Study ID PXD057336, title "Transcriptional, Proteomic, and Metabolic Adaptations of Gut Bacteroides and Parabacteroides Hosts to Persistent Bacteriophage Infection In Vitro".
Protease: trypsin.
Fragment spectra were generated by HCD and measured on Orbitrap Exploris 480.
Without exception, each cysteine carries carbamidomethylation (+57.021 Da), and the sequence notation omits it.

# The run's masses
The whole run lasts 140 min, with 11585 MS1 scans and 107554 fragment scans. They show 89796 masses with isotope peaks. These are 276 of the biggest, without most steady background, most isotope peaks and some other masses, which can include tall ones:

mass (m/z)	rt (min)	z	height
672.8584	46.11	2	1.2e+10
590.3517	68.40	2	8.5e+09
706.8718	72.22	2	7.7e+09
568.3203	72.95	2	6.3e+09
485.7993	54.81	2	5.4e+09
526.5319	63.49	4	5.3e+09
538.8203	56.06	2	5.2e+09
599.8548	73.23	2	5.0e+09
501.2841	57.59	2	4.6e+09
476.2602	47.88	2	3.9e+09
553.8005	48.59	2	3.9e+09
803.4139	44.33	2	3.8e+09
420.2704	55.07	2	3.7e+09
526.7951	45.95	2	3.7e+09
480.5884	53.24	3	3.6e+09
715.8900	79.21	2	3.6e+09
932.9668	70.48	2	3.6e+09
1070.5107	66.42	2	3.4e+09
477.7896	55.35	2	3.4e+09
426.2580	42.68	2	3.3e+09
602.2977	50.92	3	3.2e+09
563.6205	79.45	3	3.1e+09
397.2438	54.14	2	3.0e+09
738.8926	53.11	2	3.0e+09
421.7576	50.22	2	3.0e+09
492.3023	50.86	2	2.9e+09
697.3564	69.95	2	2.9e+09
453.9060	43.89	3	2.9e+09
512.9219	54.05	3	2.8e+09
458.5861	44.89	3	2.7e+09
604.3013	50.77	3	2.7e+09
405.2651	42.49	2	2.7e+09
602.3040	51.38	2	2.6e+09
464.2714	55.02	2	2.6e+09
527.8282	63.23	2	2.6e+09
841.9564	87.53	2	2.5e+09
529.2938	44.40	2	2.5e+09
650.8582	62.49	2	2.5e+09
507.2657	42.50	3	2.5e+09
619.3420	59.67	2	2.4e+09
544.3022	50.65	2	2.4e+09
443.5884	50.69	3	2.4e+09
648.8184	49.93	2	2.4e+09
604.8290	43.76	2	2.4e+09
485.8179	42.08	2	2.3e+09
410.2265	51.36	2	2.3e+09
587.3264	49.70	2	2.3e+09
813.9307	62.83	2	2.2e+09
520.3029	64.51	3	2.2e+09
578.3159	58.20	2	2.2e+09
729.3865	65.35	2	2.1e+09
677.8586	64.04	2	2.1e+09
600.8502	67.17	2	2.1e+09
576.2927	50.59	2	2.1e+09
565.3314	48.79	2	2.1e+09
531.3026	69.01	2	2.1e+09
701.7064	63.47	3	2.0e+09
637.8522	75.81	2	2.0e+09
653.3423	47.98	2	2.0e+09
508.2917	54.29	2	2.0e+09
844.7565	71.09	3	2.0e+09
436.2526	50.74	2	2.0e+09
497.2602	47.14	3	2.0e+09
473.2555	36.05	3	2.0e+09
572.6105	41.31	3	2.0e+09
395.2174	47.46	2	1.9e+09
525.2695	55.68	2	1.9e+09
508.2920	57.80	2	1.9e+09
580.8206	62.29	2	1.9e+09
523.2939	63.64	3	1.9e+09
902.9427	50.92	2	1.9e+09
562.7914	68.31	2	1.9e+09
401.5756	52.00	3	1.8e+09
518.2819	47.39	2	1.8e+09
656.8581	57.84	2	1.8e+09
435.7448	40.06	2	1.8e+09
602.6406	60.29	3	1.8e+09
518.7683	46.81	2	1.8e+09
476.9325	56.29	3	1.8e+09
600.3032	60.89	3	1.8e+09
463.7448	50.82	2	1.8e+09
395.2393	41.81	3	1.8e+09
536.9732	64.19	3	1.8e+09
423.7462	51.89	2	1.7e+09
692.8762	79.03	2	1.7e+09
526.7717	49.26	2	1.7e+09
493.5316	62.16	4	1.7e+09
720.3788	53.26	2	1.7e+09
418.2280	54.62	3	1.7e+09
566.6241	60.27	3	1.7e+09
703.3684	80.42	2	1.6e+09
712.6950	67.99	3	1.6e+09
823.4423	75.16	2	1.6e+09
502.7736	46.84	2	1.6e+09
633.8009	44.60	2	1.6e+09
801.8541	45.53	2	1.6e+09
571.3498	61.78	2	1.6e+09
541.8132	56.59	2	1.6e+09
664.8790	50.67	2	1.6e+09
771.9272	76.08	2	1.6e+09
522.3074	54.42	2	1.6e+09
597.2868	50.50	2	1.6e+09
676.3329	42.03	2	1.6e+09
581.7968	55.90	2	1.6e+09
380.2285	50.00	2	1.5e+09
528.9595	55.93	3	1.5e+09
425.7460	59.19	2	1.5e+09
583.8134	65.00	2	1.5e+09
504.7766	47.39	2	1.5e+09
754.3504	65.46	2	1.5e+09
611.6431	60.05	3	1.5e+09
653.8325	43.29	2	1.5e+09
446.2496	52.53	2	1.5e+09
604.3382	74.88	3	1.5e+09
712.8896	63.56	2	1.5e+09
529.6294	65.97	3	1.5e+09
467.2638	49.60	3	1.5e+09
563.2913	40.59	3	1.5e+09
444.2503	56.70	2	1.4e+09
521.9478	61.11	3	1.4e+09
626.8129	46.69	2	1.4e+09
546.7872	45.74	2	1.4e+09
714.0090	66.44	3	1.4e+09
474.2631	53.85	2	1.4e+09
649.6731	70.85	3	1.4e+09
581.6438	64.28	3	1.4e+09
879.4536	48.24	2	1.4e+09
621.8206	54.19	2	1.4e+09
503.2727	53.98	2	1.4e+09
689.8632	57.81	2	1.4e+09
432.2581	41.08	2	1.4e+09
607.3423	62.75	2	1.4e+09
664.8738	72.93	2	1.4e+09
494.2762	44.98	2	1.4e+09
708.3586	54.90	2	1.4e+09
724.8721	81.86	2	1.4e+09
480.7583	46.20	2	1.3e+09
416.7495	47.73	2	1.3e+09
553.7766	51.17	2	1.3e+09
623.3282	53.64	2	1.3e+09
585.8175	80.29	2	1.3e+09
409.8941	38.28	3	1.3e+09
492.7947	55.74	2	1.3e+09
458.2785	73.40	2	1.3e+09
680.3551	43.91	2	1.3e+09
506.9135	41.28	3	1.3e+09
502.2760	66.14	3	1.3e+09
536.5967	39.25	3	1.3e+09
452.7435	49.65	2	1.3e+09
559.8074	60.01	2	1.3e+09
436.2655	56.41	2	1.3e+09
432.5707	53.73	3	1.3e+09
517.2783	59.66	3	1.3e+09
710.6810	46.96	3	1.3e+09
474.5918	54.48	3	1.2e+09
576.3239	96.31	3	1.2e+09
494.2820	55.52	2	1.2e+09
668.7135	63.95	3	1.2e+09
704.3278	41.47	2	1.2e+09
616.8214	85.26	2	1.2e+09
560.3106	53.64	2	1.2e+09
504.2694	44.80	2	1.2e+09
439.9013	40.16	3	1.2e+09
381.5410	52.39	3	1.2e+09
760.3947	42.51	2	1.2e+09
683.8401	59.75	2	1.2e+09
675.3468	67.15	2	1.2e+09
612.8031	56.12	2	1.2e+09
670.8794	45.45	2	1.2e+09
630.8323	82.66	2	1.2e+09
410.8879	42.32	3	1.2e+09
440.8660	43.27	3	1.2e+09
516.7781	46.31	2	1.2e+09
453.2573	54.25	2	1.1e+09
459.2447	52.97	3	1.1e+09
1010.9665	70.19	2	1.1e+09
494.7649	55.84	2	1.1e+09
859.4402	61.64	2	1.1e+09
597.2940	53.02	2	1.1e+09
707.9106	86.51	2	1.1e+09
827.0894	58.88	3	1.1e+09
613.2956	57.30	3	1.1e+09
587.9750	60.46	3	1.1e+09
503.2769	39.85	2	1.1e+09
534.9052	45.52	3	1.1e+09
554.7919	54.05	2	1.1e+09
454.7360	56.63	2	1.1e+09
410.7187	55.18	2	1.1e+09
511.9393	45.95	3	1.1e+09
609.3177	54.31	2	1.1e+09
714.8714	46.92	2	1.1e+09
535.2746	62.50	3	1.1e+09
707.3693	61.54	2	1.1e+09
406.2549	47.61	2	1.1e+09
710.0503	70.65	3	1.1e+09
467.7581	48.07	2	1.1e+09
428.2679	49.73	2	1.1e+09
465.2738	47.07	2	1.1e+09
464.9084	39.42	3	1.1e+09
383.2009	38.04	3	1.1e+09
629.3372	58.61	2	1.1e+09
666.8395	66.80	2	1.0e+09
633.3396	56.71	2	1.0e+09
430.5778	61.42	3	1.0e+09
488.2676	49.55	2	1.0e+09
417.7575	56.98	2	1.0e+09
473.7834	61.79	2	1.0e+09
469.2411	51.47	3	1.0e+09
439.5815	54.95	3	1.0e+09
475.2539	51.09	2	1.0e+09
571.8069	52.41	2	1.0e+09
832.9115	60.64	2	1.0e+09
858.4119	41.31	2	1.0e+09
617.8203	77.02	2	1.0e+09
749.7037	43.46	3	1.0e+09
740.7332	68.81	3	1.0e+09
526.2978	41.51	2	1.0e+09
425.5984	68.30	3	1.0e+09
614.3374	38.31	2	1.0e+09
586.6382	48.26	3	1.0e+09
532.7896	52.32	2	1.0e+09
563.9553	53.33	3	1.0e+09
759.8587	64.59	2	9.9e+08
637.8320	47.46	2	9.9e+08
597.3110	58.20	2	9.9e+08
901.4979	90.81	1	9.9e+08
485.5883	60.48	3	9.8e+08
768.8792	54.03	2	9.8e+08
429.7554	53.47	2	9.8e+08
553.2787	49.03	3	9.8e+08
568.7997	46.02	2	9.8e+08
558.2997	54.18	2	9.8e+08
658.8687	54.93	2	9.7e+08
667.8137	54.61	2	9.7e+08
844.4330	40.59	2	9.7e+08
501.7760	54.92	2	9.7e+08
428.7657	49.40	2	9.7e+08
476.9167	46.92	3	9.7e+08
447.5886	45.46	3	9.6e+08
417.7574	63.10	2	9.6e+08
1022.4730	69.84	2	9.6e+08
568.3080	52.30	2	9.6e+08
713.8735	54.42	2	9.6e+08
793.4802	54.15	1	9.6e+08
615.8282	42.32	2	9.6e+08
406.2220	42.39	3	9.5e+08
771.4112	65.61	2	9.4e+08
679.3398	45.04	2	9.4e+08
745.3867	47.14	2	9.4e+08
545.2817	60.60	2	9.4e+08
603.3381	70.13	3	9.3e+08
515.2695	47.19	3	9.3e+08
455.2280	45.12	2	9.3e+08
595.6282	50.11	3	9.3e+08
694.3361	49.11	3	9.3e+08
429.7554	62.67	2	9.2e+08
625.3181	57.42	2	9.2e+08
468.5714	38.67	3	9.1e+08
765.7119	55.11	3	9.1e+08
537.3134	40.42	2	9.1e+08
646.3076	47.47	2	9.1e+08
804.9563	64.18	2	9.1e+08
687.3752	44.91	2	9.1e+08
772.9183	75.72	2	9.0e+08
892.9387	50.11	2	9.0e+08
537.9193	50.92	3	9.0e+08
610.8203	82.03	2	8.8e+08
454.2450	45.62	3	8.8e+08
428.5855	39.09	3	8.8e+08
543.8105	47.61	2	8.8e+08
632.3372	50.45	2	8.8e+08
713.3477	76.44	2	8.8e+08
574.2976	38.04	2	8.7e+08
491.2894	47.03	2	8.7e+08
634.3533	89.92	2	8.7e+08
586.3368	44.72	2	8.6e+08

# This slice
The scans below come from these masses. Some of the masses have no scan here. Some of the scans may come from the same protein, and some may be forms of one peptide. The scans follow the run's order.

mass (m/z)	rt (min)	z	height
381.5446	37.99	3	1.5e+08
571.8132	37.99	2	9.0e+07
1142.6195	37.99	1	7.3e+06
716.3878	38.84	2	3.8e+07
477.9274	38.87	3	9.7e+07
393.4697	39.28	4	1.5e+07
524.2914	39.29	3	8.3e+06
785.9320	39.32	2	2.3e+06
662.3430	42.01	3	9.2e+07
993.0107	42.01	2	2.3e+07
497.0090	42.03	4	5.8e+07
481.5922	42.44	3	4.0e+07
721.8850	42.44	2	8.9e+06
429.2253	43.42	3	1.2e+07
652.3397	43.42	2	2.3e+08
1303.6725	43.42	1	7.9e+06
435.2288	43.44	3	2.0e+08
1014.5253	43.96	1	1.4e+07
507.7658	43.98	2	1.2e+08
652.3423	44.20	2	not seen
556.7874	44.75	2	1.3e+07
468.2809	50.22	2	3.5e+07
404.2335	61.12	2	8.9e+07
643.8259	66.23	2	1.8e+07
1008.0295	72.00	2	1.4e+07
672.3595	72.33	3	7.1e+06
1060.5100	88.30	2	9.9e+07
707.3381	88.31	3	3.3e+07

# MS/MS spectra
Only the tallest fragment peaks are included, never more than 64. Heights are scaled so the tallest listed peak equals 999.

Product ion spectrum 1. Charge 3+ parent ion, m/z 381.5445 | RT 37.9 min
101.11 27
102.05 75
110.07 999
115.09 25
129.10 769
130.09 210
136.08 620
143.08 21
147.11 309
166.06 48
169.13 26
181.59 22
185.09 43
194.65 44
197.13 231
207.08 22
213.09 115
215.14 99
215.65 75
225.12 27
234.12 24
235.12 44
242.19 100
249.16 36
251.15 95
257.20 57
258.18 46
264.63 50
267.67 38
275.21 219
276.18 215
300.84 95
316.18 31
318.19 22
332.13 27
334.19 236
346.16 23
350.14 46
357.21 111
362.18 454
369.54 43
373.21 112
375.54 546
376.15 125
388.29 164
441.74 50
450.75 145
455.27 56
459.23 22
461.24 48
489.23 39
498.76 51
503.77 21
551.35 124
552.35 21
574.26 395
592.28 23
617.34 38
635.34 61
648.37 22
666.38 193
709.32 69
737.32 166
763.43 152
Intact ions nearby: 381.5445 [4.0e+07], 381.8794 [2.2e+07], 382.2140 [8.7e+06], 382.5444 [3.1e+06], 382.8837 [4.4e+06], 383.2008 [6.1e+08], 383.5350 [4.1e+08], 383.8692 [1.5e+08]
Peptide candidates:
- ELHPDYLKK, firm
Protein: CAP-Gly protein (DWX27_03685, A0AAQ0RU75, Bacteroides intestinalis)
What each peak is:
101.11,immonium K
102.05,a1
110.07,immonium H
129.10,y1-18
130.09,y1-17
136.08,immonium Y
147.11,y1
181.59,b3-18^2
185.09,int(PD-28)
194.65,y3^2
213.09,int(PD)
215.14,a2
225.12,b2-18
235.12,int(HP)
242.19,int(LK)
251.15,int(LH)
257.20,y2-18
258.18,y2-17
267.67,y4-17^2
275.21,y2
276.18,y4^2
300.84,y7^3
350.14,int(HPD)
362.18,b3-18
373.21,y6-18^2
375.54,p-18^3
376.15,int(PDY)
388.29,y3
441.74,y7-18^2
450.75,y7^2
459.23,b4-18
489.23,int(PDYL)
498.76,b8^2
551.35,y4
574.26,b5-18
592.28,b5
648.37,y5-18
666.38,y5
737.32,b6-18
763.43,y6

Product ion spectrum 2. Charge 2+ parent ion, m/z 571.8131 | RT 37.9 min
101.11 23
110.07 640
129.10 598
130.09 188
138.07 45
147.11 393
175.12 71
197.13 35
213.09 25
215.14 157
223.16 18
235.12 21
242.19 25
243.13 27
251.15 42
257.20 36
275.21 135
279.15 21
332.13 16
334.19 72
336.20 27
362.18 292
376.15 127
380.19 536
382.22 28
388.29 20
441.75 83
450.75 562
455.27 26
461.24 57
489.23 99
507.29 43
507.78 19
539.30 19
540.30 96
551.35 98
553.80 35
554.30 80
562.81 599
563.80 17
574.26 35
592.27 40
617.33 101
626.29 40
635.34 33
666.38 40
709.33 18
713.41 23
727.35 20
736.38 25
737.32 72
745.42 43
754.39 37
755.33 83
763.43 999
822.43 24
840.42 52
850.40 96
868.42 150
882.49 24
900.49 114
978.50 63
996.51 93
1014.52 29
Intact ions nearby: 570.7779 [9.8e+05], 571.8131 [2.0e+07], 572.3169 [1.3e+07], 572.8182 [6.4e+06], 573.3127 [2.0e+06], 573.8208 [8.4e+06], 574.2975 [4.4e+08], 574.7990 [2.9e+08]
Same neutral mass as scan 1, at another charge and at about the same time. The peaks in common include scan 1's b5, y1, y2, y3, y4, y5, y6 and y7^2.
Peptide candidates:
- ELHPDYLKK, firm
Protein: CAP-Gly protein (DWX27_03685, A0AAQ0RU75, Bacteroides intestinalis)
What each peak is:
101.11,immonium K
110.07,immonium H
129.10,y1-18
130.09,y1-17
147.11,y1
213.09,int(PD)
215.14,a2
223.16,int(LH-28)
235.12,int(HP)
242.19,int(LK)
243.13,b2
251.15,int(LH)
257.20,y2-18
275.21,y2
362.18,b3-18
376.15,int(PDY)
380.19,b3
382.22,y6^2
388.29,y3
441.75,y7-18^2
450.75,y7^2
489.23,int(PDYL)
507.29,y8^2
551.35,y4
562.81,p-18^2
574.26,b5-18
592.27,b5
617.33,int(PDYLK)
666.38,y5
737.32,b6-18
745.42,y6-18
755.33,b6
763.43,y6
840.42,a7
850.40,b7-18
868.42,b7
882.49,y7-18
900.49,y7
978.50,b8-18
996.51,b8

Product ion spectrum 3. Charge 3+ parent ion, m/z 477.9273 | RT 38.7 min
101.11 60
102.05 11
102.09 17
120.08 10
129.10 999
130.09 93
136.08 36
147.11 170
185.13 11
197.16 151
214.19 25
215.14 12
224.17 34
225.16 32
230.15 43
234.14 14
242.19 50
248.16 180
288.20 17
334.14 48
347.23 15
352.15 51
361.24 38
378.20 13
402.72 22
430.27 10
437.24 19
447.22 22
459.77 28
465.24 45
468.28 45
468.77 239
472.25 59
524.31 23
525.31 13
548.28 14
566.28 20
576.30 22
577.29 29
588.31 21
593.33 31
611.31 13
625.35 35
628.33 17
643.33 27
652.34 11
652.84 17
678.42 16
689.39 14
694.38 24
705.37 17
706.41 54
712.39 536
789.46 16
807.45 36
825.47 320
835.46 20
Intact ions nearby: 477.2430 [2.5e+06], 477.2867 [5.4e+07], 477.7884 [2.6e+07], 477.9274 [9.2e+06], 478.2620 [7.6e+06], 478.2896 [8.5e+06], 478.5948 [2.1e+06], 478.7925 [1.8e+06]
Peptide candidates:
- KQLEEVKDDLSK, good
Protein: CAP-Gly protein (DWX27_03685, A0AAQ0RU75, Bacteroides intestinalis)
What each peak is:
101.11,a1
102.05,immonium E
120.08,b2-18^2
129.10,y1-18
130.09,y1-17
147.11,y1
234.14,y2
347.23,y3
402.72,y7^2
472.25,p-17^3
577.29,y5
588.31,y10^2
611.31,b5-17
628.33,b5
643.33,b11^2
652.34,y11^2
652.84,y11^2+i
705.37,y6
Likely co-fragmented peptide: KISTYITK, 2+, precursor 477.29. Ions: b2 242.19, y2 248.16, y3 361.24, y4 524.31, b5 593.33, y5 625.35, b6 706.41, y6 712.39, y7 825.47

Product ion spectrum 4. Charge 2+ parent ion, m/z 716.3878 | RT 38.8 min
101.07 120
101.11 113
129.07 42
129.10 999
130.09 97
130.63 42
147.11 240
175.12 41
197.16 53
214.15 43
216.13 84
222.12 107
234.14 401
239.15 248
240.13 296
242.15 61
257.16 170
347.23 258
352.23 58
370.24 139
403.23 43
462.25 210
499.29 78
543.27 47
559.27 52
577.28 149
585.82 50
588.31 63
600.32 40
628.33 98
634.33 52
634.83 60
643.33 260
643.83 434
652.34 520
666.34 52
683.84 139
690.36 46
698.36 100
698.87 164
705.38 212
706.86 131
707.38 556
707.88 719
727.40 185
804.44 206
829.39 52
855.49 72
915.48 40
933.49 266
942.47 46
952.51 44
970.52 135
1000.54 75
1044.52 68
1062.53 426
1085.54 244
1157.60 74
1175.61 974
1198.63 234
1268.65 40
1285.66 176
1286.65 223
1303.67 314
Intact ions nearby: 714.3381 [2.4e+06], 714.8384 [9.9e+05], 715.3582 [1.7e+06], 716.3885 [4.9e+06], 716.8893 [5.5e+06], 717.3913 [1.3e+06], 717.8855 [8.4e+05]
The same neutral mass as scan 3, at another charge and at about the same time. Shared peaks include that scan's b11^2, y1, y2, y3, y5, y6, y10^2 and y11^2.
Peptide candidates:
- KQLEEVKDDLSK, firm
Protein: CAP-Gly protein (DWX27_03685, A0AAQ0RU75, Bacteroides intestinalis)
What each peak is:
101.07,immonium Q
101.11,a1
129.10,y1-18
130.09,y1-17
147.11,y1
214.15,int(QL-28)
216.13,y2-18
234.14,y2
239.15,b2-18
240.13,b2-17
242.15,int(QL)
257.16,b2
347.23,y3
352.23,b3-18
370.24,b3
462.25,y4
499.29,b4
543.27,b9^2
559.27,y5-18
577.28,y5
588.31,y10^2
628.33,b5
634.33,b11-18^2
634.83,b11-17^2
643.33,b11^2
643.83,y11-17^2
652.34,y11^2
705.38,y6
707.38,p-18^2
707.88,p-17^2
727.40,b6
804.44,y7
855.49,b7
915.48,y8-18
933.49,y8
952.51,b8-18
970.52,b8
1044.52,y9-18
1062.53,y9
1085.54,b9
1157.60,y10-18
1175.61,y10
1198.63,b10
1285.66,b11
1286.65,y11-17
1303.67,y11

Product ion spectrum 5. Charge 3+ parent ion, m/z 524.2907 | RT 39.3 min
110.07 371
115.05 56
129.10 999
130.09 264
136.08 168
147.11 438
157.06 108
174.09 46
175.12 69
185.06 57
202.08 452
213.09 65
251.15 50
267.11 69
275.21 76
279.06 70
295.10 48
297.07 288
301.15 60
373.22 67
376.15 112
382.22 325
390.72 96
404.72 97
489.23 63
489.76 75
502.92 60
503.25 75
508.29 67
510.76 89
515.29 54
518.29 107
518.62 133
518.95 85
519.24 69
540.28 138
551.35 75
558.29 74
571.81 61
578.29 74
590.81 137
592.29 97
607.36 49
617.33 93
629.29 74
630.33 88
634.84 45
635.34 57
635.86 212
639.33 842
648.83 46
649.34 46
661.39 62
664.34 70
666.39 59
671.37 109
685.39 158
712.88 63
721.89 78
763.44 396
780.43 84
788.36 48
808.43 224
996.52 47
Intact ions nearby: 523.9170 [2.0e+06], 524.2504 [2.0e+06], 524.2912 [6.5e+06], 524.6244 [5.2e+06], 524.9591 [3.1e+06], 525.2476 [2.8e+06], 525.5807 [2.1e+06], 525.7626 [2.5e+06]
Against scan 1, the neutral mass is about 428.24 Da heavier. Recurring here: scan 1's y1, y2, y4 and y6. Moved by the same mass, divided by the ion's charge: scan 1's b8^2 to 712.88 (b12^2 here).
Peptide candidates:
- SNVKELHPDYLKK, firm
Protein: CAP-Gly protein (DWX27_03685, A0AAQ0RU75, Bacteroides intestinalis)
What each peak is:
110.07,immonium H
129.10,y1-18
130.09,y1-17
136.08,immonium Y
147.11,y1
174.09,a2
185.06,b2-17
202.08,b2
213.09,int(PD)
251.15,int(LH)
275.21,y2
301.15,b3
373.22,y6-18^2
376.15,int(PDY)
382.22,y6^2
404.72,b7^2
489.23,int(PDYL)
508.29,int(KELH)
510.76,b9^2
518.29,p-18^3
518.62,p-18^3+i
540.28,b5-18
551.35,y4
558.29,b5
571.81,y9^2
592.29,b10^2
617.33,int(PDYLK)
635.86,y10^2
648.83,b11^2
649.34,b11^2+i
671.37,b6
685.39,y11^2
712.88,b12^2
763.44,y6
780.43,a7
808.43,b7

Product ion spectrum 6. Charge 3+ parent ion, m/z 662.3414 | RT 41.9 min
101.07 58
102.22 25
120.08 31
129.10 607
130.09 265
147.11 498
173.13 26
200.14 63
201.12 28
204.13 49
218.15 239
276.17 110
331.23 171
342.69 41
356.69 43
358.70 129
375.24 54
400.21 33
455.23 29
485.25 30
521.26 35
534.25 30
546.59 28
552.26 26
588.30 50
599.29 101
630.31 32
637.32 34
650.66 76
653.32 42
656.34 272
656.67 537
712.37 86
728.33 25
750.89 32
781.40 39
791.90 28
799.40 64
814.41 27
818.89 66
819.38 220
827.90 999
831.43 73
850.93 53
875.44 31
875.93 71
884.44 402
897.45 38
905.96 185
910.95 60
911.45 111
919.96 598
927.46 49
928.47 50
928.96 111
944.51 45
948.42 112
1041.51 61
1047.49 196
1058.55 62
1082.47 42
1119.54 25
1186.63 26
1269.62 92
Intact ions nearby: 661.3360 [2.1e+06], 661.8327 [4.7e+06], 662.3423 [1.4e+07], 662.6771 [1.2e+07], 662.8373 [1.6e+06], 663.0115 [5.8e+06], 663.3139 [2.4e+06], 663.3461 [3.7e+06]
Peptide candidates:
- QRAENLSQNIDRNDLAK, firm
Protein: CAP-Gly protein (DWX27_03685, A0AAQ0RU75, Bacteroides intestinalis)
What each peak is:
101.07,a1
129.10,y1-18
130.09,y1-17
147.11,y1
200.14,y2-18
201.12,y2-17
218.15,y2
331.23,y3
356.69,b6^2
358.70,y6^2
400.21,b7^2
455.23,b8-18^2
485.25,b4
521.26,b9^2
599.29,b5
637.32,y11^2
656.34,p-18^3
656.67,p-17^3
712.37,b6
750.89,y13^2
781.40,b7-18
799.40,b7
814.41,y7-17
818.89,b14-18^2
819.38,b14-17^2
827.90,b14^2
831.43,y7
850.93,y15^2
875.93,b15-17^2
884.44,b15^2
910.95,b16-18^2
911.45,b16-17^2
919.96,b16^2
927.46,b8
928.47,b8+i
944.51,y8
1041.51,b9
1058.55,y9
1269.62,b11
Likely co-fragmented peptide: FKVEGEVSGADGK, 2+, precursor 661.83. Ions: y2 204.13, b2 276.17, b3 375.24, y6 534.25, y10 948.42, y11 1047.49, b11 1119.54

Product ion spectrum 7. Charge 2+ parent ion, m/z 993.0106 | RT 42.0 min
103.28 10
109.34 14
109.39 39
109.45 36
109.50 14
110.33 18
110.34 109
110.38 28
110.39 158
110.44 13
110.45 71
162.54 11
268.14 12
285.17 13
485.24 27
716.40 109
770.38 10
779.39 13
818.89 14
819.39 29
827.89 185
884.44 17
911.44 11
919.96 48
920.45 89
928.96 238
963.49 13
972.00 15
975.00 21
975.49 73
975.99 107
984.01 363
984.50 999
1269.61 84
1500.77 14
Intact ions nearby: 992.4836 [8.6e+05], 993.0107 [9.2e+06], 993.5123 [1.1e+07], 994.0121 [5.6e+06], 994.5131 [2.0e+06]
Same neutral mass as scan 6, at another charge and at about the same time. Recurring here: that scan's b4, b11, b14^2, b15^2 and b16^2.
Peptide candidates:
- QRAENLSQNIDRNDLAK, good
Protein: CAP-Gly protein (DWX27_03685, A0AAQ0RU75, Bacteroides intestinalis)
What each peak is:
268.14,b2-17
285.17,b2
485.24,b4
716.40,y6
770.38,b13^2
818.89,b14-18^2
819.39,b14-17^2
827.89,b14^2
884.44,b15^2
911.44,b16-17^2
919.96,b16^2
920.45,b16^2+i
984.01,p-18^2
984.50,p-17^2
1269.61,b11
1500.77,y13

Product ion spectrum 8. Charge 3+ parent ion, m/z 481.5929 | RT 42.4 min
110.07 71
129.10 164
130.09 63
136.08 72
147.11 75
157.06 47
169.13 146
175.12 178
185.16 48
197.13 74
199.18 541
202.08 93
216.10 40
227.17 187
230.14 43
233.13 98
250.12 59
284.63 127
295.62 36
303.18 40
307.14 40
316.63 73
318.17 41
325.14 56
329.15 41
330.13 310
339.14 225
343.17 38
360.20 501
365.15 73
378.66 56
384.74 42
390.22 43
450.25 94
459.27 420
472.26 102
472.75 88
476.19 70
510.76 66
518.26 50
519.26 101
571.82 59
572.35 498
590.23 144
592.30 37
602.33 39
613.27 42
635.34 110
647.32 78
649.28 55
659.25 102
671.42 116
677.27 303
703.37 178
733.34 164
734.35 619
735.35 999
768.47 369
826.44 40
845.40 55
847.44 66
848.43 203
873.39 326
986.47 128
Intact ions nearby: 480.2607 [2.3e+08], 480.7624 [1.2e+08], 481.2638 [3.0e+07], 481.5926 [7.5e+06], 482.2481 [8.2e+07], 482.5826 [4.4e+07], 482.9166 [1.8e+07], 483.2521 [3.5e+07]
Compared with scan 5, this peptide measures about 128.09 Da lighter. Recurring here: that scan's b2, b9^2, b10^2 and y1. Shifted by that mass, divided by the ion's charge: that scan's y6 to 635.34 (y5 here), y6^2 to 318.17 (y5^2 here), y10^2 to 571.82 (y9^2 here).
Peptide candidates:
- SNVKELHPDYLK, good
Protein: CAP-Gly protein (DWX27_03685, A0AAQ0RU75, Bacteroides intestinalis)
What each peak is:
110.07,immonium H
129.10,y1-18
130.09,y1-17
136.08,immonium Y
147.11,y1
202.08,b2
318.17,y5^2
510.76,b9^2
571.82,y9^2
592.30,b10^2
635.34,y5
Likely co-fragmented peptide: RGDM[Oxidation]NSPVLVGGAR, 3+, precursor 482.25. Ions: y1 175.12, y3 303.18, b3 329.15, y4 360.20, y5 459.27, b4 476.19, y6 572.35, b5 590.23, y7 671.42, b6 677.27, y8 768.47, b8 873.39, b9 986.47

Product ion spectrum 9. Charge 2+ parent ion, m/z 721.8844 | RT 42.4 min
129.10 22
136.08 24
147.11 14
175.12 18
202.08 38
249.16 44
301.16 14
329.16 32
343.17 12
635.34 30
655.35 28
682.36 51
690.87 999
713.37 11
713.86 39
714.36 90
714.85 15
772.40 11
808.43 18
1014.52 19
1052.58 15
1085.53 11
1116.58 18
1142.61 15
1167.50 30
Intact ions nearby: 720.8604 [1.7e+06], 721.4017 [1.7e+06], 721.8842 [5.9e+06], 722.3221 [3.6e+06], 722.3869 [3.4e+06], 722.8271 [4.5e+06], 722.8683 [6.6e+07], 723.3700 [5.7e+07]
Same neutral mass as scan 8, in a different charge state and at about the same time. The peaks in common include that scan's b2, y1 and y5.
Peptide candidates:
- SNVKELHPDYLK, good
Protein: CAP-Gly protein (DWX27_03685, A0AAQ0RU75, Bacteroides intestinalis)
What each peak is:
129.10,y1-18
136.08,immonium Y
147.11,y1
202.08,b2
635.34,y5
713.37,p-17^2
772.40,y6
808.43,b7
1014.52,y8
1142.61,y9

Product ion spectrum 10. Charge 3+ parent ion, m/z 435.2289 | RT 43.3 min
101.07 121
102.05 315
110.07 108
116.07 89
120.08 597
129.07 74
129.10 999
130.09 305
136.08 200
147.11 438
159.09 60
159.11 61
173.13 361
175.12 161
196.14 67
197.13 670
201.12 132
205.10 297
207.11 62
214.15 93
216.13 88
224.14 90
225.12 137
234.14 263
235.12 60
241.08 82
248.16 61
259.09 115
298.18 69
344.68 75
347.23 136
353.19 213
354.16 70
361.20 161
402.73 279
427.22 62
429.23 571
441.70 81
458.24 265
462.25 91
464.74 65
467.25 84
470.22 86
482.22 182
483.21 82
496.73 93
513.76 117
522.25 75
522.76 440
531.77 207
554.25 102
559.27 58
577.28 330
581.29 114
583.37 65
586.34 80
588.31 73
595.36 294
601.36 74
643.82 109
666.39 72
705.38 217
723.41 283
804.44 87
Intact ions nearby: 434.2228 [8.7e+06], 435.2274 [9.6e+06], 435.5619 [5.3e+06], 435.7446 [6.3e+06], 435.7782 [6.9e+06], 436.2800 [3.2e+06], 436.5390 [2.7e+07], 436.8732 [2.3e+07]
Compared with scan 3, this peptide measures about 128.10 Da lighter. Shared peaks include scan 3's y1, y2, y3, y5, y6, y7^2 and y10^2.
Peptide candidates:
- QLEEVKDDLSK, firm
Protein: CAP-Gly protein (DWX27_03685, A0AAQ0RU75, Bacteroides intestinalis)
What each peak is:
101.07,a1
102.05,immonium E
129.10,y1-18
130.09,y1-17
147.11,y1
173.13,int(LS-28)
201.12,int(LS)
214.15,a2
216.13,y2-18
224.14,b2-18
225.12,b2-17
234.14,y2
241.08,int(EE-18)
259.09,int(EE)
344.68,y6-17^2
347.23,y3
353.19,y6^2
354.16,b3-17
402.73,y7^2
429.23,p-18^3
458.24,y8-18^2
462.25,y4
467.25,y8^2
470.22,b8-18^2
482.22,b4-18
483.21,b4-17
522.76,y9-18^2
531.77,y9^2
559.27,y5-18
577.28,y5
581.29,b5-18
588.31,y10^2
705.38,y6
804.44,y7

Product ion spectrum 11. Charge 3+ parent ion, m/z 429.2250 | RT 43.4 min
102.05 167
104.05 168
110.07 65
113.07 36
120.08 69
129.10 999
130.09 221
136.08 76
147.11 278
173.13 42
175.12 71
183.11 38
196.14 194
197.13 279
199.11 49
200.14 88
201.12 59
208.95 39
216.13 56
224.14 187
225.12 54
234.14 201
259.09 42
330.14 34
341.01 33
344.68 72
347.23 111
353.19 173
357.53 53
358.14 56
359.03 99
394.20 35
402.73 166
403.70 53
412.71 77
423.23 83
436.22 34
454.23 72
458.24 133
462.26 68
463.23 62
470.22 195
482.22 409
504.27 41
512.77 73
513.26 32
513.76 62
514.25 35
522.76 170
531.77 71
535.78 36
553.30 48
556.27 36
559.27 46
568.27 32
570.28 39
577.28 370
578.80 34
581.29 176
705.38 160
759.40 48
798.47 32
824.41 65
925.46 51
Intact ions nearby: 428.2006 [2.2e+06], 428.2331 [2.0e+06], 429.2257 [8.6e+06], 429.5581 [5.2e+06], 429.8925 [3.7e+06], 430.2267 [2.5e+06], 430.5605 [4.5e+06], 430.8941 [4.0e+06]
Compared with scan 10, this peptide measures about 18.01 Da lighter. Shared peaks include scan 10's y1, y2, y3, y4, y5, y6 and y7^2. Shifted by that mass, divided by the ion's charge: that scan's y8^2 to 458.24, y9^2 to 522.76.
Peptide candidates:
- QLEE[Dehydrated]VKDDLSK, fair
- QLE[Dehydrated]EVKDDLSK, speculative
Protein: CAP-Gly protein (DWX27_03685, A0AAQ0RU75, Bacteroides intestinalis)
What each peak is for the first candidate:
102.05,immonium E
129.10,y1-18
130.09,y1-17
147.11,y1
173.13,int(LS-28)
183.11,int(LS-18)
201.12,int(LS)
216.13,y2-18
224.14,b2-18
225.12,b2-17
234.14,y2
344.68,y6-17^2
347.23,y3
402.73,y7^2
403.70,b7-18^2
412.71,b7^2
423.23,p-18^3
454.23,a4
458.24,y8^2
462.26,y4
470.22,b8^2
482.22,b4
513.76,y9-18^2
514.25,y9-17^2
522.76,y9^2
553.30,a5
559.27,y5-18
570.28,b10^2
577.28,y5
581.29,b5
705.38,y6
824.41,b7

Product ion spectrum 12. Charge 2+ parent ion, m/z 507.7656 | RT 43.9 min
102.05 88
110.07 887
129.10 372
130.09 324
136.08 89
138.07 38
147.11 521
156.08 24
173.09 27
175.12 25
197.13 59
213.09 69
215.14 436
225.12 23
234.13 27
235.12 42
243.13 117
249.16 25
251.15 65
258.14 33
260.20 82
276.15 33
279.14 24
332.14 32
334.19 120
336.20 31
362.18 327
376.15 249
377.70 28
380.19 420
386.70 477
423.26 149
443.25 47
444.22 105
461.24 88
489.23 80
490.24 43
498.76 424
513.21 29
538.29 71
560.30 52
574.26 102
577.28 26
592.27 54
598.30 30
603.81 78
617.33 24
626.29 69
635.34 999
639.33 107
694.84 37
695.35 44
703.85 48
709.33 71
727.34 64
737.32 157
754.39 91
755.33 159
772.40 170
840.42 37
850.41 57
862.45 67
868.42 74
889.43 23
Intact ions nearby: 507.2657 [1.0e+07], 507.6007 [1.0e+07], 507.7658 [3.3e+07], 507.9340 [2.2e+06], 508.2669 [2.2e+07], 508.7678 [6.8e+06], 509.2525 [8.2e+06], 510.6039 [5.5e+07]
Against scan 2, this peptide measures about 128.09 Da lighter. Recurring here: that scan's b2, b3, b5, b6, b7 and y1. Shifted by that mass: scan 2's y3 to 260.20 (y2 here), y4 to 423.26 (y3 here), y5 to 538.29 (y4 here), y6 to 635.34 (y5 here), y7 to 772.40 (y6 here).
Peptide candidates:
- ELHPDYLK, firm
Protein: CAP-Gly protein (DWX27_03685, A0AAQ0RU75, Bacteroides intestinalis)
What each peak is:
102.05,a1
110.07,immonium H
129.10,y1-18
130.09,y1-17
136.08,immonium Y
147.11,y1
213.09,int(PD)
215.14,a2
225.12,b2-18
235.12,int(HP)
243.13,b2
251.15,int(LH)
260.20,y2
362.18,b3-18
376.15,int(PDY)
377.70,y6-18^2
380.19,b3
386.70,y6^2
423.26,y3
443.25,y7^2
489.23,int(PDYL)
498.76,p-18^2
513.21,int(HPDY)
538.29,y4
574.26,b5-18
592.27,b5
617.33,y5-18
635.34,y5
727.34,a6
737.32,b6-18
754.39,y6-18
755.33,b6
772.40,y6
840.42,a7
850.41,b7-18
868.42,b7

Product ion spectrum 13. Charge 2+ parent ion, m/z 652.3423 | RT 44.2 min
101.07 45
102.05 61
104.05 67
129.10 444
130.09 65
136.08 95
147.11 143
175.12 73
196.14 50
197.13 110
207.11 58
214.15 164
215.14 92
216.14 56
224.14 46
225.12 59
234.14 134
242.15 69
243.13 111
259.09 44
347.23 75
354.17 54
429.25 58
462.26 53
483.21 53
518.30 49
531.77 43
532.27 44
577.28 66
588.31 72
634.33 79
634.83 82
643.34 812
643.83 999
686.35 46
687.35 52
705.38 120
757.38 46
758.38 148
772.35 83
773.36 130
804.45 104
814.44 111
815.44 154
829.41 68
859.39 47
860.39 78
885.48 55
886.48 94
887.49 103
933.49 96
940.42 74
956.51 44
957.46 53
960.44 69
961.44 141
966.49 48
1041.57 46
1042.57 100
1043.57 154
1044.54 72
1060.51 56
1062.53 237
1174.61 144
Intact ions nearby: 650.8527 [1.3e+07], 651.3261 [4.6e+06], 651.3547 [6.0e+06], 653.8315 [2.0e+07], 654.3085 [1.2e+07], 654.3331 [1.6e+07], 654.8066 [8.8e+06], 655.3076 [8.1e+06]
Same neutral mass as scan 10, at another charge. Recurring here: that scan's y2, y3, y4, y5, y6, y7, y9^2 and y10^2.
Peptide candidates:
- QLEEVKDDLSK, firm
Protein: CAP-Gly protein (DWX27_03685, A0AAQ0RU75, Bacteroides intestinalis)
What each peak is:
101.07,a1
102.05,immonium E
129.10,y1-18
130.09,y1-17
147.11,y1
214.15,a2
215.14,int(LE-28)
216.14,y2-18
224.14,b2-18
225.12,b2-17
234.14,y2
242.15,b2
243.13,int(LE)
259.09,int(EE)
347.23,y3
354.17,b3-17
462.26,y4
483.21,b4-17
531.77,y9^2
532.27,y9^2+i
577.28,y5
588.31,y10^2
643.34,p-18^2
643.83,p-17^2
705.38,y6
804.45,y7
933.49,y8
940.42,b8-17
1062.53,y9

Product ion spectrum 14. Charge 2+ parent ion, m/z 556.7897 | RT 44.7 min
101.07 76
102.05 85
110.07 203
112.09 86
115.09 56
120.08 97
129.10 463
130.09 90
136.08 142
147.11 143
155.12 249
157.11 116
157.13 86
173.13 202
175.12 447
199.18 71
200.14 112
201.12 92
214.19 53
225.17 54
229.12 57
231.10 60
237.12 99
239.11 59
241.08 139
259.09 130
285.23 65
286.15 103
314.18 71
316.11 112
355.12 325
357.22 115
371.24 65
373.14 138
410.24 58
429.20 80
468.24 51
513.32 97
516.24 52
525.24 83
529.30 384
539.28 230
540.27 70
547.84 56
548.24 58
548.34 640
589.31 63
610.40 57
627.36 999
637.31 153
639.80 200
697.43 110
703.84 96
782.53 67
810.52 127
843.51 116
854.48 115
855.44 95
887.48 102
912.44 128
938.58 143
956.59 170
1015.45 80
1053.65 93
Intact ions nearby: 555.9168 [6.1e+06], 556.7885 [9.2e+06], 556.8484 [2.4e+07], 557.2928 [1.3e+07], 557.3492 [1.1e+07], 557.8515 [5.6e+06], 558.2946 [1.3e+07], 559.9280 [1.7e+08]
Peptide candidates:
- EENIPQNIR, tentative
Protein: CAP-Gly protein (DWX27_03685, A0AAQ0RU75, Bacteroides intestinalis), if the peptide is right
What each peak is:
101.07,immonium Q
102.05,a1
112.09,immonium R-17
157.11,y1-18
175.12,y1
231.10,a2
241.08,b2-18
259.09,b2
314.18,y5^2
355.12,b3-18
373.14,b3
627.36,y5
854.48,y7
Likely co-fragmented peptide: RIVIQSIQR, 2+, precursor 556.85. Ions: b5 610.40, b6 697.43, b7 810.52, y7 843.51, b8 938.58, y8 956.59

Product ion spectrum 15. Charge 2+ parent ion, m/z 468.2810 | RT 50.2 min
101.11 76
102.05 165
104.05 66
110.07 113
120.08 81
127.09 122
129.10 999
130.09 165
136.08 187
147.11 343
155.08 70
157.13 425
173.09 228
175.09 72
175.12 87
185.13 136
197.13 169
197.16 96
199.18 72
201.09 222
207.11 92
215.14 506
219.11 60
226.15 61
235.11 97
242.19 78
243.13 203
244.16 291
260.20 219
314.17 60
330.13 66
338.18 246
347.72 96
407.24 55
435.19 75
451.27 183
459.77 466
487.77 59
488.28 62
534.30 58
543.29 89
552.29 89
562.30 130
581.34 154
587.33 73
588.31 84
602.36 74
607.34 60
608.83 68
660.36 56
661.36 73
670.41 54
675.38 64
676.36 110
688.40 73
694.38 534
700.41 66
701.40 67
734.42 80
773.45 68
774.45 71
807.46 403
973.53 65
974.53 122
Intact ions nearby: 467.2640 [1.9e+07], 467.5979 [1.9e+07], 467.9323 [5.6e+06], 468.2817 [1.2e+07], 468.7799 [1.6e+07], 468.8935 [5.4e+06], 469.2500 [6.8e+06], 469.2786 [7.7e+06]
Peptide candidates:
- KLSFAELK, good
Protein: CAP-Gly protein (DWX27_03685, A0AAQ0RU75, Bacteroides intestinalis)
What each peak is:
101.11,a1
102.05,immonium E
120.08,immonium F
129.10,y1-18
130.09,y1-17
147.11,y1
242.19,b2
260.20,y2
314.17,int(AEL)
435.19,int(SFAE)
459.77,p-17^2
607.34,y5
676.36,b6
694.38,y6
807.46,y7

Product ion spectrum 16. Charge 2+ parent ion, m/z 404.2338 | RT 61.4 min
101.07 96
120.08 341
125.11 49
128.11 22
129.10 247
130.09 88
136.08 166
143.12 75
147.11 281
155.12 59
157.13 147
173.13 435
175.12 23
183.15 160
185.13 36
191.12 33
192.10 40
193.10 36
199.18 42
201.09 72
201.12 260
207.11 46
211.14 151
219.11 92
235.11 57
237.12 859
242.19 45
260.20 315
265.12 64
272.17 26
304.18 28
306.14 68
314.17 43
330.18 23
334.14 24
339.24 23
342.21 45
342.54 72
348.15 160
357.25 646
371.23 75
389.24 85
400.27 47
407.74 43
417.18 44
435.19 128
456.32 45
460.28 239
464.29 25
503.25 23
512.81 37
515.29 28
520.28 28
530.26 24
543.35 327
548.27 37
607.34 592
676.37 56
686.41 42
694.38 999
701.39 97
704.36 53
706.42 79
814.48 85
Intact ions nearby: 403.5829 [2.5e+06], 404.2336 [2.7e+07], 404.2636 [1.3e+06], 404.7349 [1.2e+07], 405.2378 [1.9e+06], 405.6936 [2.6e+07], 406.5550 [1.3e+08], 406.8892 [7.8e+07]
Against scan 15, the neutral mass is about 128.09 Da lighter. The peaks in common include scan 15's y1, y2, y5 and y6. Shifted by that mass: that scan's b6 to 548.27 (b5 here).
Peptide candidates:
- LSFAELK, good
Protein: CAP-Gly protein (DWX27_03685, A0AAQ0RU75, Bacteroides intestinalis)
What each peak is:
120.08,immonium F
129.10,y1-18
130.09,y1-17
147.11,y1
173.13,a2
191.12,int(FA-28)
201.09,int(AE)
201.12,b2
207.11,int(SF-28)
219.11,int(FA)
235.11,int(SF)
242.19,y2-18
260.20,y2
304.18,y5^2
306.14,int(SFA)
314.17,int(AEL)
330.18,b3-18
348.15,int(FAE)
371.23,y3-18
389.24,y3
435.19,int(SFAE)
460.28,y4
520.28,a5
530.26,b5-18
548.27,b5
607.34,y5
676.37,y6-18
694.38,y6
Likely co-fragmented peptide: ALPLLSVDKPR, 3+, precursor 403.58. Ions: y1 175.12, b2 185.13, y2 272.17, y3 400.27, y4 515.29, y6 701.39, y7 814.48

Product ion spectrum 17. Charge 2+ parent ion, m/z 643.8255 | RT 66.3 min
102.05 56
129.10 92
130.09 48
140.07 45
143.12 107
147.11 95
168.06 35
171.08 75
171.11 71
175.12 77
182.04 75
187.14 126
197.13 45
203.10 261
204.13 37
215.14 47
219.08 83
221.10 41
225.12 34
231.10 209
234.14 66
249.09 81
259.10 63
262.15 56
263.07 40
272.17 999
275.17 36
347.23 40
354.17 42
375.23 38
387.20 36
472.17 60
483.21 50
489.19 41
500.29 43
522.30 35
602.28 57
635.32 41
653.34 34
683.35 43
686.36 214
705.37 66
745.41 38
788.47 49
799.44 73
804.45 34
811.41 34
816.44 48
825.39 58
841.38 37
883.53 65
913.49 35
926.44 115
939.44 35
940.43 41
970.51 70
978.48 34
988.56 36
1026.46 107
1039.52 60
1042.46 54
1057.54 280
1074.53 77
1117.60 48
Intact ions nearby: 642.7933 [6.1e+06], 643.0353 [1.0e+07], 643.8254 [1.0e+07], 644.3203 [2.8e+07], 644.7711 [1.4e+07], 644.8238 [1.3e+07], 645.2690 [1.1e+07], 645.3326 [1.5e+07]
Compared with scan 10, the neutral mass is about 17.03 Da lighter. Recurring here: that scan's y1, y2, y3, y6 and y7.
Peptide candidates:
- [Gln->pyro-Glu]-QLEEVKDDLSK, good
Protein: CAP-Gly protein (DWX27_03685, A0AAQ0RU75, Bacteroides intestinalis)
What each peak is:
102.05,immonium E
129.10,y1-18
130.09,y1-17
147.11,y1
197.13,a2
225.12,b2
234.14,y2
347.23,y3
354.17,b3
483.21,b4
635.32,p-17^2
705.37,y6
804.45,y7
825.39,b7
940.43,b8
Likely co-fragmented peptide: DM[Oxidation]SNGDMFLSR, 2+, precursor 644.77. Ions: y1 175.12, y2 262.15, b2 263.07, y3 375.23, y4 522.30, y5 653.34, y8 939.44, y9 1026.46

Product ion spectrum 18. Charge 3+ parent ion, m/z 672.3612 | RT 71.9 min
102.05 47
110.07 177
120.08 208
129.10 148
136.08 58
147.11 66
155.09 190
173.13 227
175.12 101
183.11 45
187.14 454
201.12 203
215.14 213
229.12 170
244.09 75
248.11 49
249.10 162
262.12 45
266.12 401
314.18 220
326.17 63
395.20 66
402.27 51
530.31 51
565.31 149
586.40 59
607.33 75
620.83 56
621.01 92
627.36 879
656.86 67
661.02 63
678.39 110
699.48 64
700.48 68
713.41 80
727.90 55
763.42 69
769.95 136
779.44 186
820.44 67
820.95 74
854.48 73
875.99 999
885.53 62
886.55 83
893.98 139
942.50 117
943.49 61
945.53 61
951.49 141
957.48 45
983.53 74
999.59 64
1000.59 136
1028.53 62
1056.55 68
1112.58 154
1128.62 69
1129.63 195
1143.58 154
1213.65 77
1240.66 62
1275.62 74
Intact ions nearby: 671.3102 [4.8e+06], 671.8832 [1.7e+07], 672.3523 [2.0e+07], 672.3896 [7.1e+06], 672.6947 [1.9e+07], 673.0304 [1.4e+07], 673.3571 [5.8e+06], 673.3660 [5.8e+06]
Peptide candidates:
- IDFNATLKEENIPQNIR, good
Protein: CAP-Gly protein (DWX27_03685, A0AAQ0RU75, Bacteroides intestinalis)
What each peak is:
102.05,immonium E
120.08,immonium F
175.12,y1
201.12,a2
229.12,b2
314.18,y5^2
530.31,y4
620.83,y10^2
627.36,y5
727.90,y12^2
763.42,y13^2
820.44,y14^2
820.95,y14^2+i
854.48,y7
893.98,y15^2
951.49,y16^2
983.53,y8
1112.58,y9
1240.66,y10
1275.62,b11
Likely co-fragmented peptide: SLSNYTLGIGYR, 2+, precursor 672.35. Ions: y3 395.20, y5 565.31, y6 678.39, y7 779.44, y8 942.50, y9 1056.55, y10 1143.58

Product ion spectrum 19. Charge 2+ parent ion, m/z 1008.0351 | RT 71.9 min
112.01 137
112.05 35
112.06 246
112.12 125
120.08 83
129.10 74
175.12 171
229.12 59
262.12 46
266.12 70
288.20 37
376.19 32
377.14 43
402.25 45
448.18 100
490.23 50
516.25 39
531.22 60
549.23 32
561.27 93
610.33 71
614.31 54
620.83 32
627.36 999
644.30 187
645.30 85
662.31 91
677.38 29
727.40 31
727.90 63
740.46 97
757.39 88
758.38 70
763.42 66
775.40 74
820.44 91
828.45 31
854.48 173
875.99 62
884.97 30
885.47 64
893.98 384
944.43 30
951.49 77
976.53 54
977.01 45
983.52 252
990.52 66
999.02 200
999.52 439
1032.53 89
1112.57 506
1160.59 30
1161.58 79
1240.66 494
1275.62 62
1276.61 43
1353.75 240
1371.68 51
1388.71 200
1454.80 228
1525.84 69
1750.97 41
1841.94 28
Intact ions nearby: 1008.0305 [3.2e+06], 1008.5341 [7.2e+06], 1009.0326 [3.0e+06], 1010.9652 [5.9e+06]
Same neutral mass as scan 18, at another charge and at about the same time. The peaks in common include that scan's y9, y10, y10^2, y12^2, y13^2, y14^2, y15^2 and y16^2.
Peptide candidates:
- IDFNATLKEENIPQNIR, firm
Protein: CAP-Gly protein (DWX27_03685, A0AAQ0RU75, Bacteroides intestinalis)
What each peak is:
120.08,immonium F
175.12,y1
229.12,b2
262.12,int(FN)
288.20,y2
376.19,b3
377.14,int(DFN)
402.25,y3
448.18,int(DFNA)
490.23,b4
561.27,b5
610.33,y5-17
620.83,y10^2
627.36,y5
644.30,b6-18
662.31,b6
677.38,y11^2
727.90,y12^2
757.39,b7-18
763.42,y13^2
775.40,b7
820.44,y14^2
854.48,y7
884.97,y15-18^2
893.98,y15^2
951.49,y16^2
983.52,y8
999.02,p-18^2
999.52,p-17^2
1032.53,b9
1112.57,y9
1161.58,b10
1240.66,y10
1275.62,b11
1353.75,y11
1371.68,b12-17
1388.71,b12
1454.80,y12
1525.84,y13

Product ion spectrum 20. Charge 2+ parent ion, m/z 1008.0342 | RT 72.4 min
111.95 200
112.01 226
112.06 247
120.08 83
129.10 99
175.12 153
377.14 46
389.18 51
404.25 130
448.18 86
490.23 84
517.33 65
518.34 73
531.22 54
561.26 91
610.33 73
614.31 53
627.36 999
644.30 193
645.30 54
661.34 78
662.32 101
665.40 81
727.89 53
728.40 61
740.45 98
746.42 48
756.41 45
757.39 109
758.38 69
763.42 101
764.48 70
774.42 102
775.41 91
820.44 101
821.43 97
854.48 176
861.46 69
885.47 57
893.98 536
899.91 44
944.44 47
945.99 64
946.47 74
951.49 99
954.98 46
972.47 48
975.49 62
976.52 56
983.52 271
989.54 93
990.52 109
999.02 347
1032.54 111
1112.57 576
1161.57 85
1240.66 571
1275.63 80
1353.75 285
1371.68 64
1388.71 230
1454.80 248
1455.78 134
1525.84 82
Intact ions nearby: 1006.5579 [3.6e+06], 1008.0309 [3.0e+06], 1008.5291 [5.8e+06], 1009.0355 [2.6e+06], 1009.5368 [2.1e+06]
Same precursor as scan 19 and at about the same time. The peaks in common include scan 19's y11, y12, y12^2, y13, y13^2, y14^2, y15^2 and y16^2.
Peptide candidates:
- IDFNATLKEENIPQNIR, firm
Protein: CAP-Gly protein (DWX27_03685, A0AAQ0RU75, Bacteroides intestinalis)
What each peak is:
120.08,immonium F
175.12,y1
377.14,int(DFN)
448.18,int(DFNA)
490.23,b4
561.26,b5
610.33,y5-17
627.36,y5
644.30,b6-18
645.30,b6-17
662.32,b6
727.89,y12^2
728.40,y12^2+i
757.39,b7-18
758.38,b7-17
763.42,y13^2
775.41,b7
820.44,y14^2
854.48,y7
885.47,b8-18
893.98,y15^2
951.49,y16^2
983.52,y8
999.02,p-18^2
1032.54,b9
1112.57,y9
1161.57,b10
1240.66,y10
1275.63,b11
1353.75,y11
1371.68,b12-17
1388.71,b12
1454.80,y12
1525.84,y13

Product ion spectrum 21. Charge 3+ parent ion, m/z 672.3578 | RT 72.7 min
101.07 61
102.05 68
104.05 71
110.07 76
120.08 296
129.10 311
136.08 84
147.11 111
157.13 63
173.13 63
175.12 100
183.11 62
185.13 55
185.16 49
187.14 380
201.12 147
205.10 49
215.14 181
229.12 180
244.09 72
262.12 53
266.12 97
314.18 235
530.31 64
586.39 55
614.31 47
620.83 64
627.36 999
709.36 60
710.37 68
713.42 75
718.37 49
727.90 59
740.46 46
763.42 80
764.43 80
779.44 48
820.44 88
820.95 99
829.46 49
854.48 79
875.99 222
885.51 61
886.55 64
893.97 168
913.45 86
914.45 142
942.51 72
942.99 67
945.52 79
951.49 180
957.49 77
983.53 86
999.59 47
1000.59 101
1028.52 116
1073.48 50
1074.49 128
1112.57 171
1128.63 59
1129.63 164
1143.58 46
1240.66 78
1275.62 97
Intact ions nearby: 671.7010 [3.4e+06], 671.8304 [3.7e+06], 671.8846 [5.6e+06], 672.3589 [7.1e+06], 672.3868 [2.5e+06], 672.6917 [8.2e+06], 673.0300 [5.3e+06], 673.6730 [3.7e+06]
Same neutral mass as scan 20, in a different charge state and at about the same time. Shared peaks include scan 20's y8, y9, y10, y12^2, y13^2, y14^2, y15^2 and y16^2.
Peptide candidates:
- IDFNATLKEENIPQNIR, firm
Protein: CAP-Gly protein (DWX27_03685, A0AAQ0RU75, Bacteroides intestinalis)
What each peak is:
101.07,immonium Q
102.05,immonium E
120.08,immonium F
175.12,y1
187.14,int(TL-28)
201.12,a2
215.14,int(TL)
229.12,b2
244.09,int(EN)
262.12,int(FN)
314.18,y5^2
530.31,y4
620.83,y10^2
627.36,y5
727.90,y12^2
763.42,y13^2
820.44,y14^2
854.48,y7
893.97,y15^2
951.49,y16^2
983.53,y8
1112.57,y9
1143.58,b10-18
1240.66,y10
1275.62,b11

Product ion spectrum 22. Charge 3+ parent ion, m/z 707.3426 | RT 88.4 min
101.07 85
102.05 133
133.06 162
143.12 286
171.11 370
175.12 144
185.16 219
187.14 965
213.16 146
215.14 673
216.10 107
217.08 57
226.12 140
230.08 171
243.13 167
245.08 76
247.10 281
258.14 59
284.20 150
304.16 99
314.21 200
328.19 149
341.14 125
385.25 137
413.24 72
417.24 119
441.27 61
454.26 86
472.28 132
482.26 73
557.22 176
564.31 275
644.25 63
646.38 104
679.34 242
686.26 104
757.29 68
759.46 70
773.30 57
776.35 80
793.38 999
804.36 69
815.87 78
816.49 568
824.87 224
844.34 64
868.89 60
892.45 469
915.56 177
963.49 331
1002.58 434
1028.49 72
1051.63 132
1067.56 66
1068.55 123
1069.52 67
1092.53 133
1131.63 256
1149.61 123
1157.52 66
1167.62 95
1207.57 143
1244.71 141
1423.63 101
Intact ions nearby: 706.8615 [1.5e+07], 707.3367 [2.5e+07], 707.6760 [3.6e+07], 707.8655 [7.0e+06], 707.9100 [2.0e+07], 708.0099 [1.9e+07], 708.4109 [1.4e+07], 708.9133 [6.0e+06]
Peptide candidates:
- TIVASPQDTDEAVNDFLER, firm
Protein: CAP-Gly protein (DWX27_03685, A0AAQ0RU75, Bacteroides intestinalis)
What each peak is:
101.07,immonium Q
102.05,immonium E
175.12,y1
185.16,int(IV-28)
187.14,a2
213.16,int(IV)
215.14,b2
217.08,int(DT)
226.12,int(PQ)
230.08,int(ND)
243.13,int(LE)
245.08,int(DE)
258.14,int(VAS)
304.16,y2
314.21,b3
341.14,int(PQD)
385.25,b4
417.24,y3
454.26,b5-18
472.28,b5
557.22,int(PQDTD)
564.31,y4
679.34,y5
686.26,int(PQDTDE)
776.35,y13^2
793.38,y6
815.87,y14-18^2
824.87,y14^2
892.45,y7
963.49,y8
1028.49,b10
1092.53,y9
1157.52,b11
1207.57,y10
1423.63,y12
Likely co-fragmented peptide: AVLESVGITDVLAK, 2+, precursor 707.91. Ions: b2 171.11, b3 284.20, b4 413.24, y6 646.38, y7 759.46, y10 1002.58, y11 1131.63, y12 1244.71

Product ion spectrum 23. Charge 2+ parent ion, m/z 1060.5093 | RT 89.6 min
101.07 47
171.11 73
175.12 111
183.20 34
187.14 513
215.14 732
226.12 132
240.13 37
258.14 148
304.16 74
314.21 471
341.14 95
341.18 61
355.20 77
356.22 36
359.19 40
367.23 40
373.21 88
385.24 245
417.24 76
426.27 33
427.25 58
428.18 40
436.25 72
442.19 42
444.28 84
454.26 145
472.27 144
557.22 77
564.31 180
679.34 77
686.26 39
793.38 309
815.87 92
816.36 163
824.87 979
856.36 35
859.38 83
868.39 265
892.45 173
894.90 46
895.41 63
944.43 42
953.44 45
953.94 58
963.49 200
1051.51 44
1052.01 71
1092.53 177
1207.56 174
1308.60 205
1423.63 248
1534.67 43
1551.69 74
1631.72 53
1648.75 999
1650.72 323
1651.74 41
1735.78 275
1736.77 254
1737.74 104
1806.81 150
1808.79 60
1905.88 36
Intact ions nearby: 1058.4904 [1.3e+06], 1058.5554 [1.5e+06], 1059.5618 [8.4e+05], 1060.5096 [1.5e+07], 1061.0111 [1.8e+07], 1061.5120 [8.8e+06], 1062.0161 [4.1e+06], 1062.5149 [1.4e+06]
Same neutral mass as scan 22, in a different charge state. Recurring here: that scan's y5, y6, y7, y8, y9, y10, y12 and y14^2.
Peptide candidates:
- TIVASPQDTDEAVNDFLER, firm
Protein: CAP-Gly protein (DWX27_03685, A0AAQ0RU75, Bacteroides intestinalis)
What each peak is:
101.07,immonium Q
171.11,int(VA)
175.12,y1
187.14,a2
215.14,b2
226.12,int(PQ)
240.13,int(VAS-18)
258.14,int(VAS)
304.16,y2
314.21,b3
341.14,int(PQD)
355.20,int(VASP)
367.23,b4-18
385.24,b4
417.24,y3
428.18,int(SPQD)
442.19,int(PQDT)
444.28,a5
454.26,b5-18
472.27,b5
557.22,int(PQDTD)
564.31,y4
679.34,y5
686.26,int(PQDTDE)
793.38,y6
815.87,y14-18^2
816.36,y14-17^2
824.87,y14^2
859.38,y15-18^2
868.39,y15^2
892.45,y7
894.90,y16-18^2
895.41,y16-18^2+i
944.43,y17-18^2
953.44,y17^2
953.94,y17^2+i
963.49,y8
1092.53,y9
1207.56,y10
1308.60,y11
1423.63,y12
1534.67,y13-17
1551.69,y13
1631.72,y14-17
1648.75,y14
1735.78,y15
1806.81,y16
1905.88,y17

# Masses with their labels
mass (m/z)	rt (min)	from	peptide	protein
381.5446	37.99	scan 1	ELHPDYLKK	CAP-Gly protein (A0AAQ0RU75)
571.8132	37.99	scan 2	ELHPDYLKK	CAP-Gly protein (A0AAQ0RU75)
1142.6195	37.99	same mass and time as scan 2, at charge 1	ELHPDYLKK	CAP-Gly protein (A0AAQ0RU75)
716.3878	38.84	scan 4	KQLEEVKDDLSK	CAP-Gly protein (A0AAQ0RU75)
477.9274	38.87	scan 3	KQLEEVKDDLSK	CAP-Gly protein (A0AAQ0RU75)
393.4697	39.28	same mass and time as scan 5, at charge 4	SNVKELHPDYLKK	CAP-Gly protein (A0AAQ0RU75)
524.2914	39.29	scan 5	SNVKELHPDYLKK	CAP-Gly protein (A0AAQ0RU75)
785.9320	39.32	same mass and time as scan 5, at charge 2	SNVKELHPDYLKK	CAP-Gly protein (A0AAQ0RU75)
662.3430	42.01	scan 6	QRAENLSQNIDRNDLAK	CAP-Gly protein (A0AAQ0RU75)
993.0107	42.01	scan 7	QRAENLSQNIDRNDLAK	CAP-Gly protein (A0AAQ0RU75)
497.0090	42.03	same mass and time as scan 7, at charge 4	QRAENLSQNIDRNDLAK	CAP-Gly protein (A0AAQ0RU75)
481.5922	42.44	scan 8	SNVKELHPDYLK	CAP-Gly protein (A0AAQ0RU75)
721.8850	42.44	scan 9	SNVKELHPDYLK	CAP-Gly protein (A0AAQ0RU75)
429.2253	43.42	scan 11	QLEE[Dehydrated]VKDDLSK (site uncertain)	CAP-Gly protein (A0AAQ0RU75)
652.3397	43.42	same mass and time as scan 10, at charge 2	QLEEVKDDLSK	CAP-Gly protein (A0AAQ0RU75)
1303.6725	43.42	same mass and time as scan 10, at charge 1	QLEEVKDDLSK	CAP-Gly protein (A0AAQ0RU75)
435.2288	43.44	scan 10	QLEEVKDDLSK	CAP-Gly protein (A0AAQ0RU75)
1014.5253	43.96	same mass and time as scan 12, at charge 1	ELHPDYLK	CAP-Gly protein (A0AAQ0RU75)
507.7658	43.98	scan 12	ELHPDYLK	CAP-Gly protein (A0AAQ0RU75)
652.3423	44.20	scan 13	QLEEVKDDLSK	CAP-Gly protein (A0AAQ0RU75)
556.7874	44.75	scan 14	EENIPQNIR (uncertain)	CAP-Gly protein (A0AAQ0RU75), if the peptide is right
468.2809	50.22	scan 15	KLSFAELK	CAP-Gly protein (A0AAQ0RU75)
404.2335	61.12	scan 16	LSFAELK	CAP-Gly protein (A0AAQ0RU75)
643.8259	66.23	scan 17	[Gln->pyro-Glu]-QLEEVKDDLSK	CAP-Gly protein (A0AAQ0RU75)
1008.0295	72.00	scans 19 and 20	IDFNATLKEENIPQNIR	CAP-Gly protein (A0AAQ0RU75)
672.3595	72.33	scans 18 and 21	IDFNATLKEENIPQNIR	CAP-Gly protein (A0AAQ0RU75)
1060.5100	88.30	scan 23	TIVASPQDTDEAVNDFLER	CAP-Gly protein (A0AAQ0RU75)
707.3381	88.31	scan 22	TIVASPQDTDEAVNDFLER	CAP-Gly protein (A0AAQ0RU75)

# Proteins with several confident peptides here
- Scans 1, 2, 3, 4, 5, 6, 7, 8, 9, 10, 11, 12, 13, 15, 16, 17, 18, 19, 20, 21, 22 and 23: 11 peptides of CAP-Gly protein (DWX27_03685, A0AAQ0RU75, Bacteroides intestinalis). These scans cover residues 3-10, 156-172, 178-201, 205-223 and 226-242 of its 344 residues. Scan 14 may belong here too.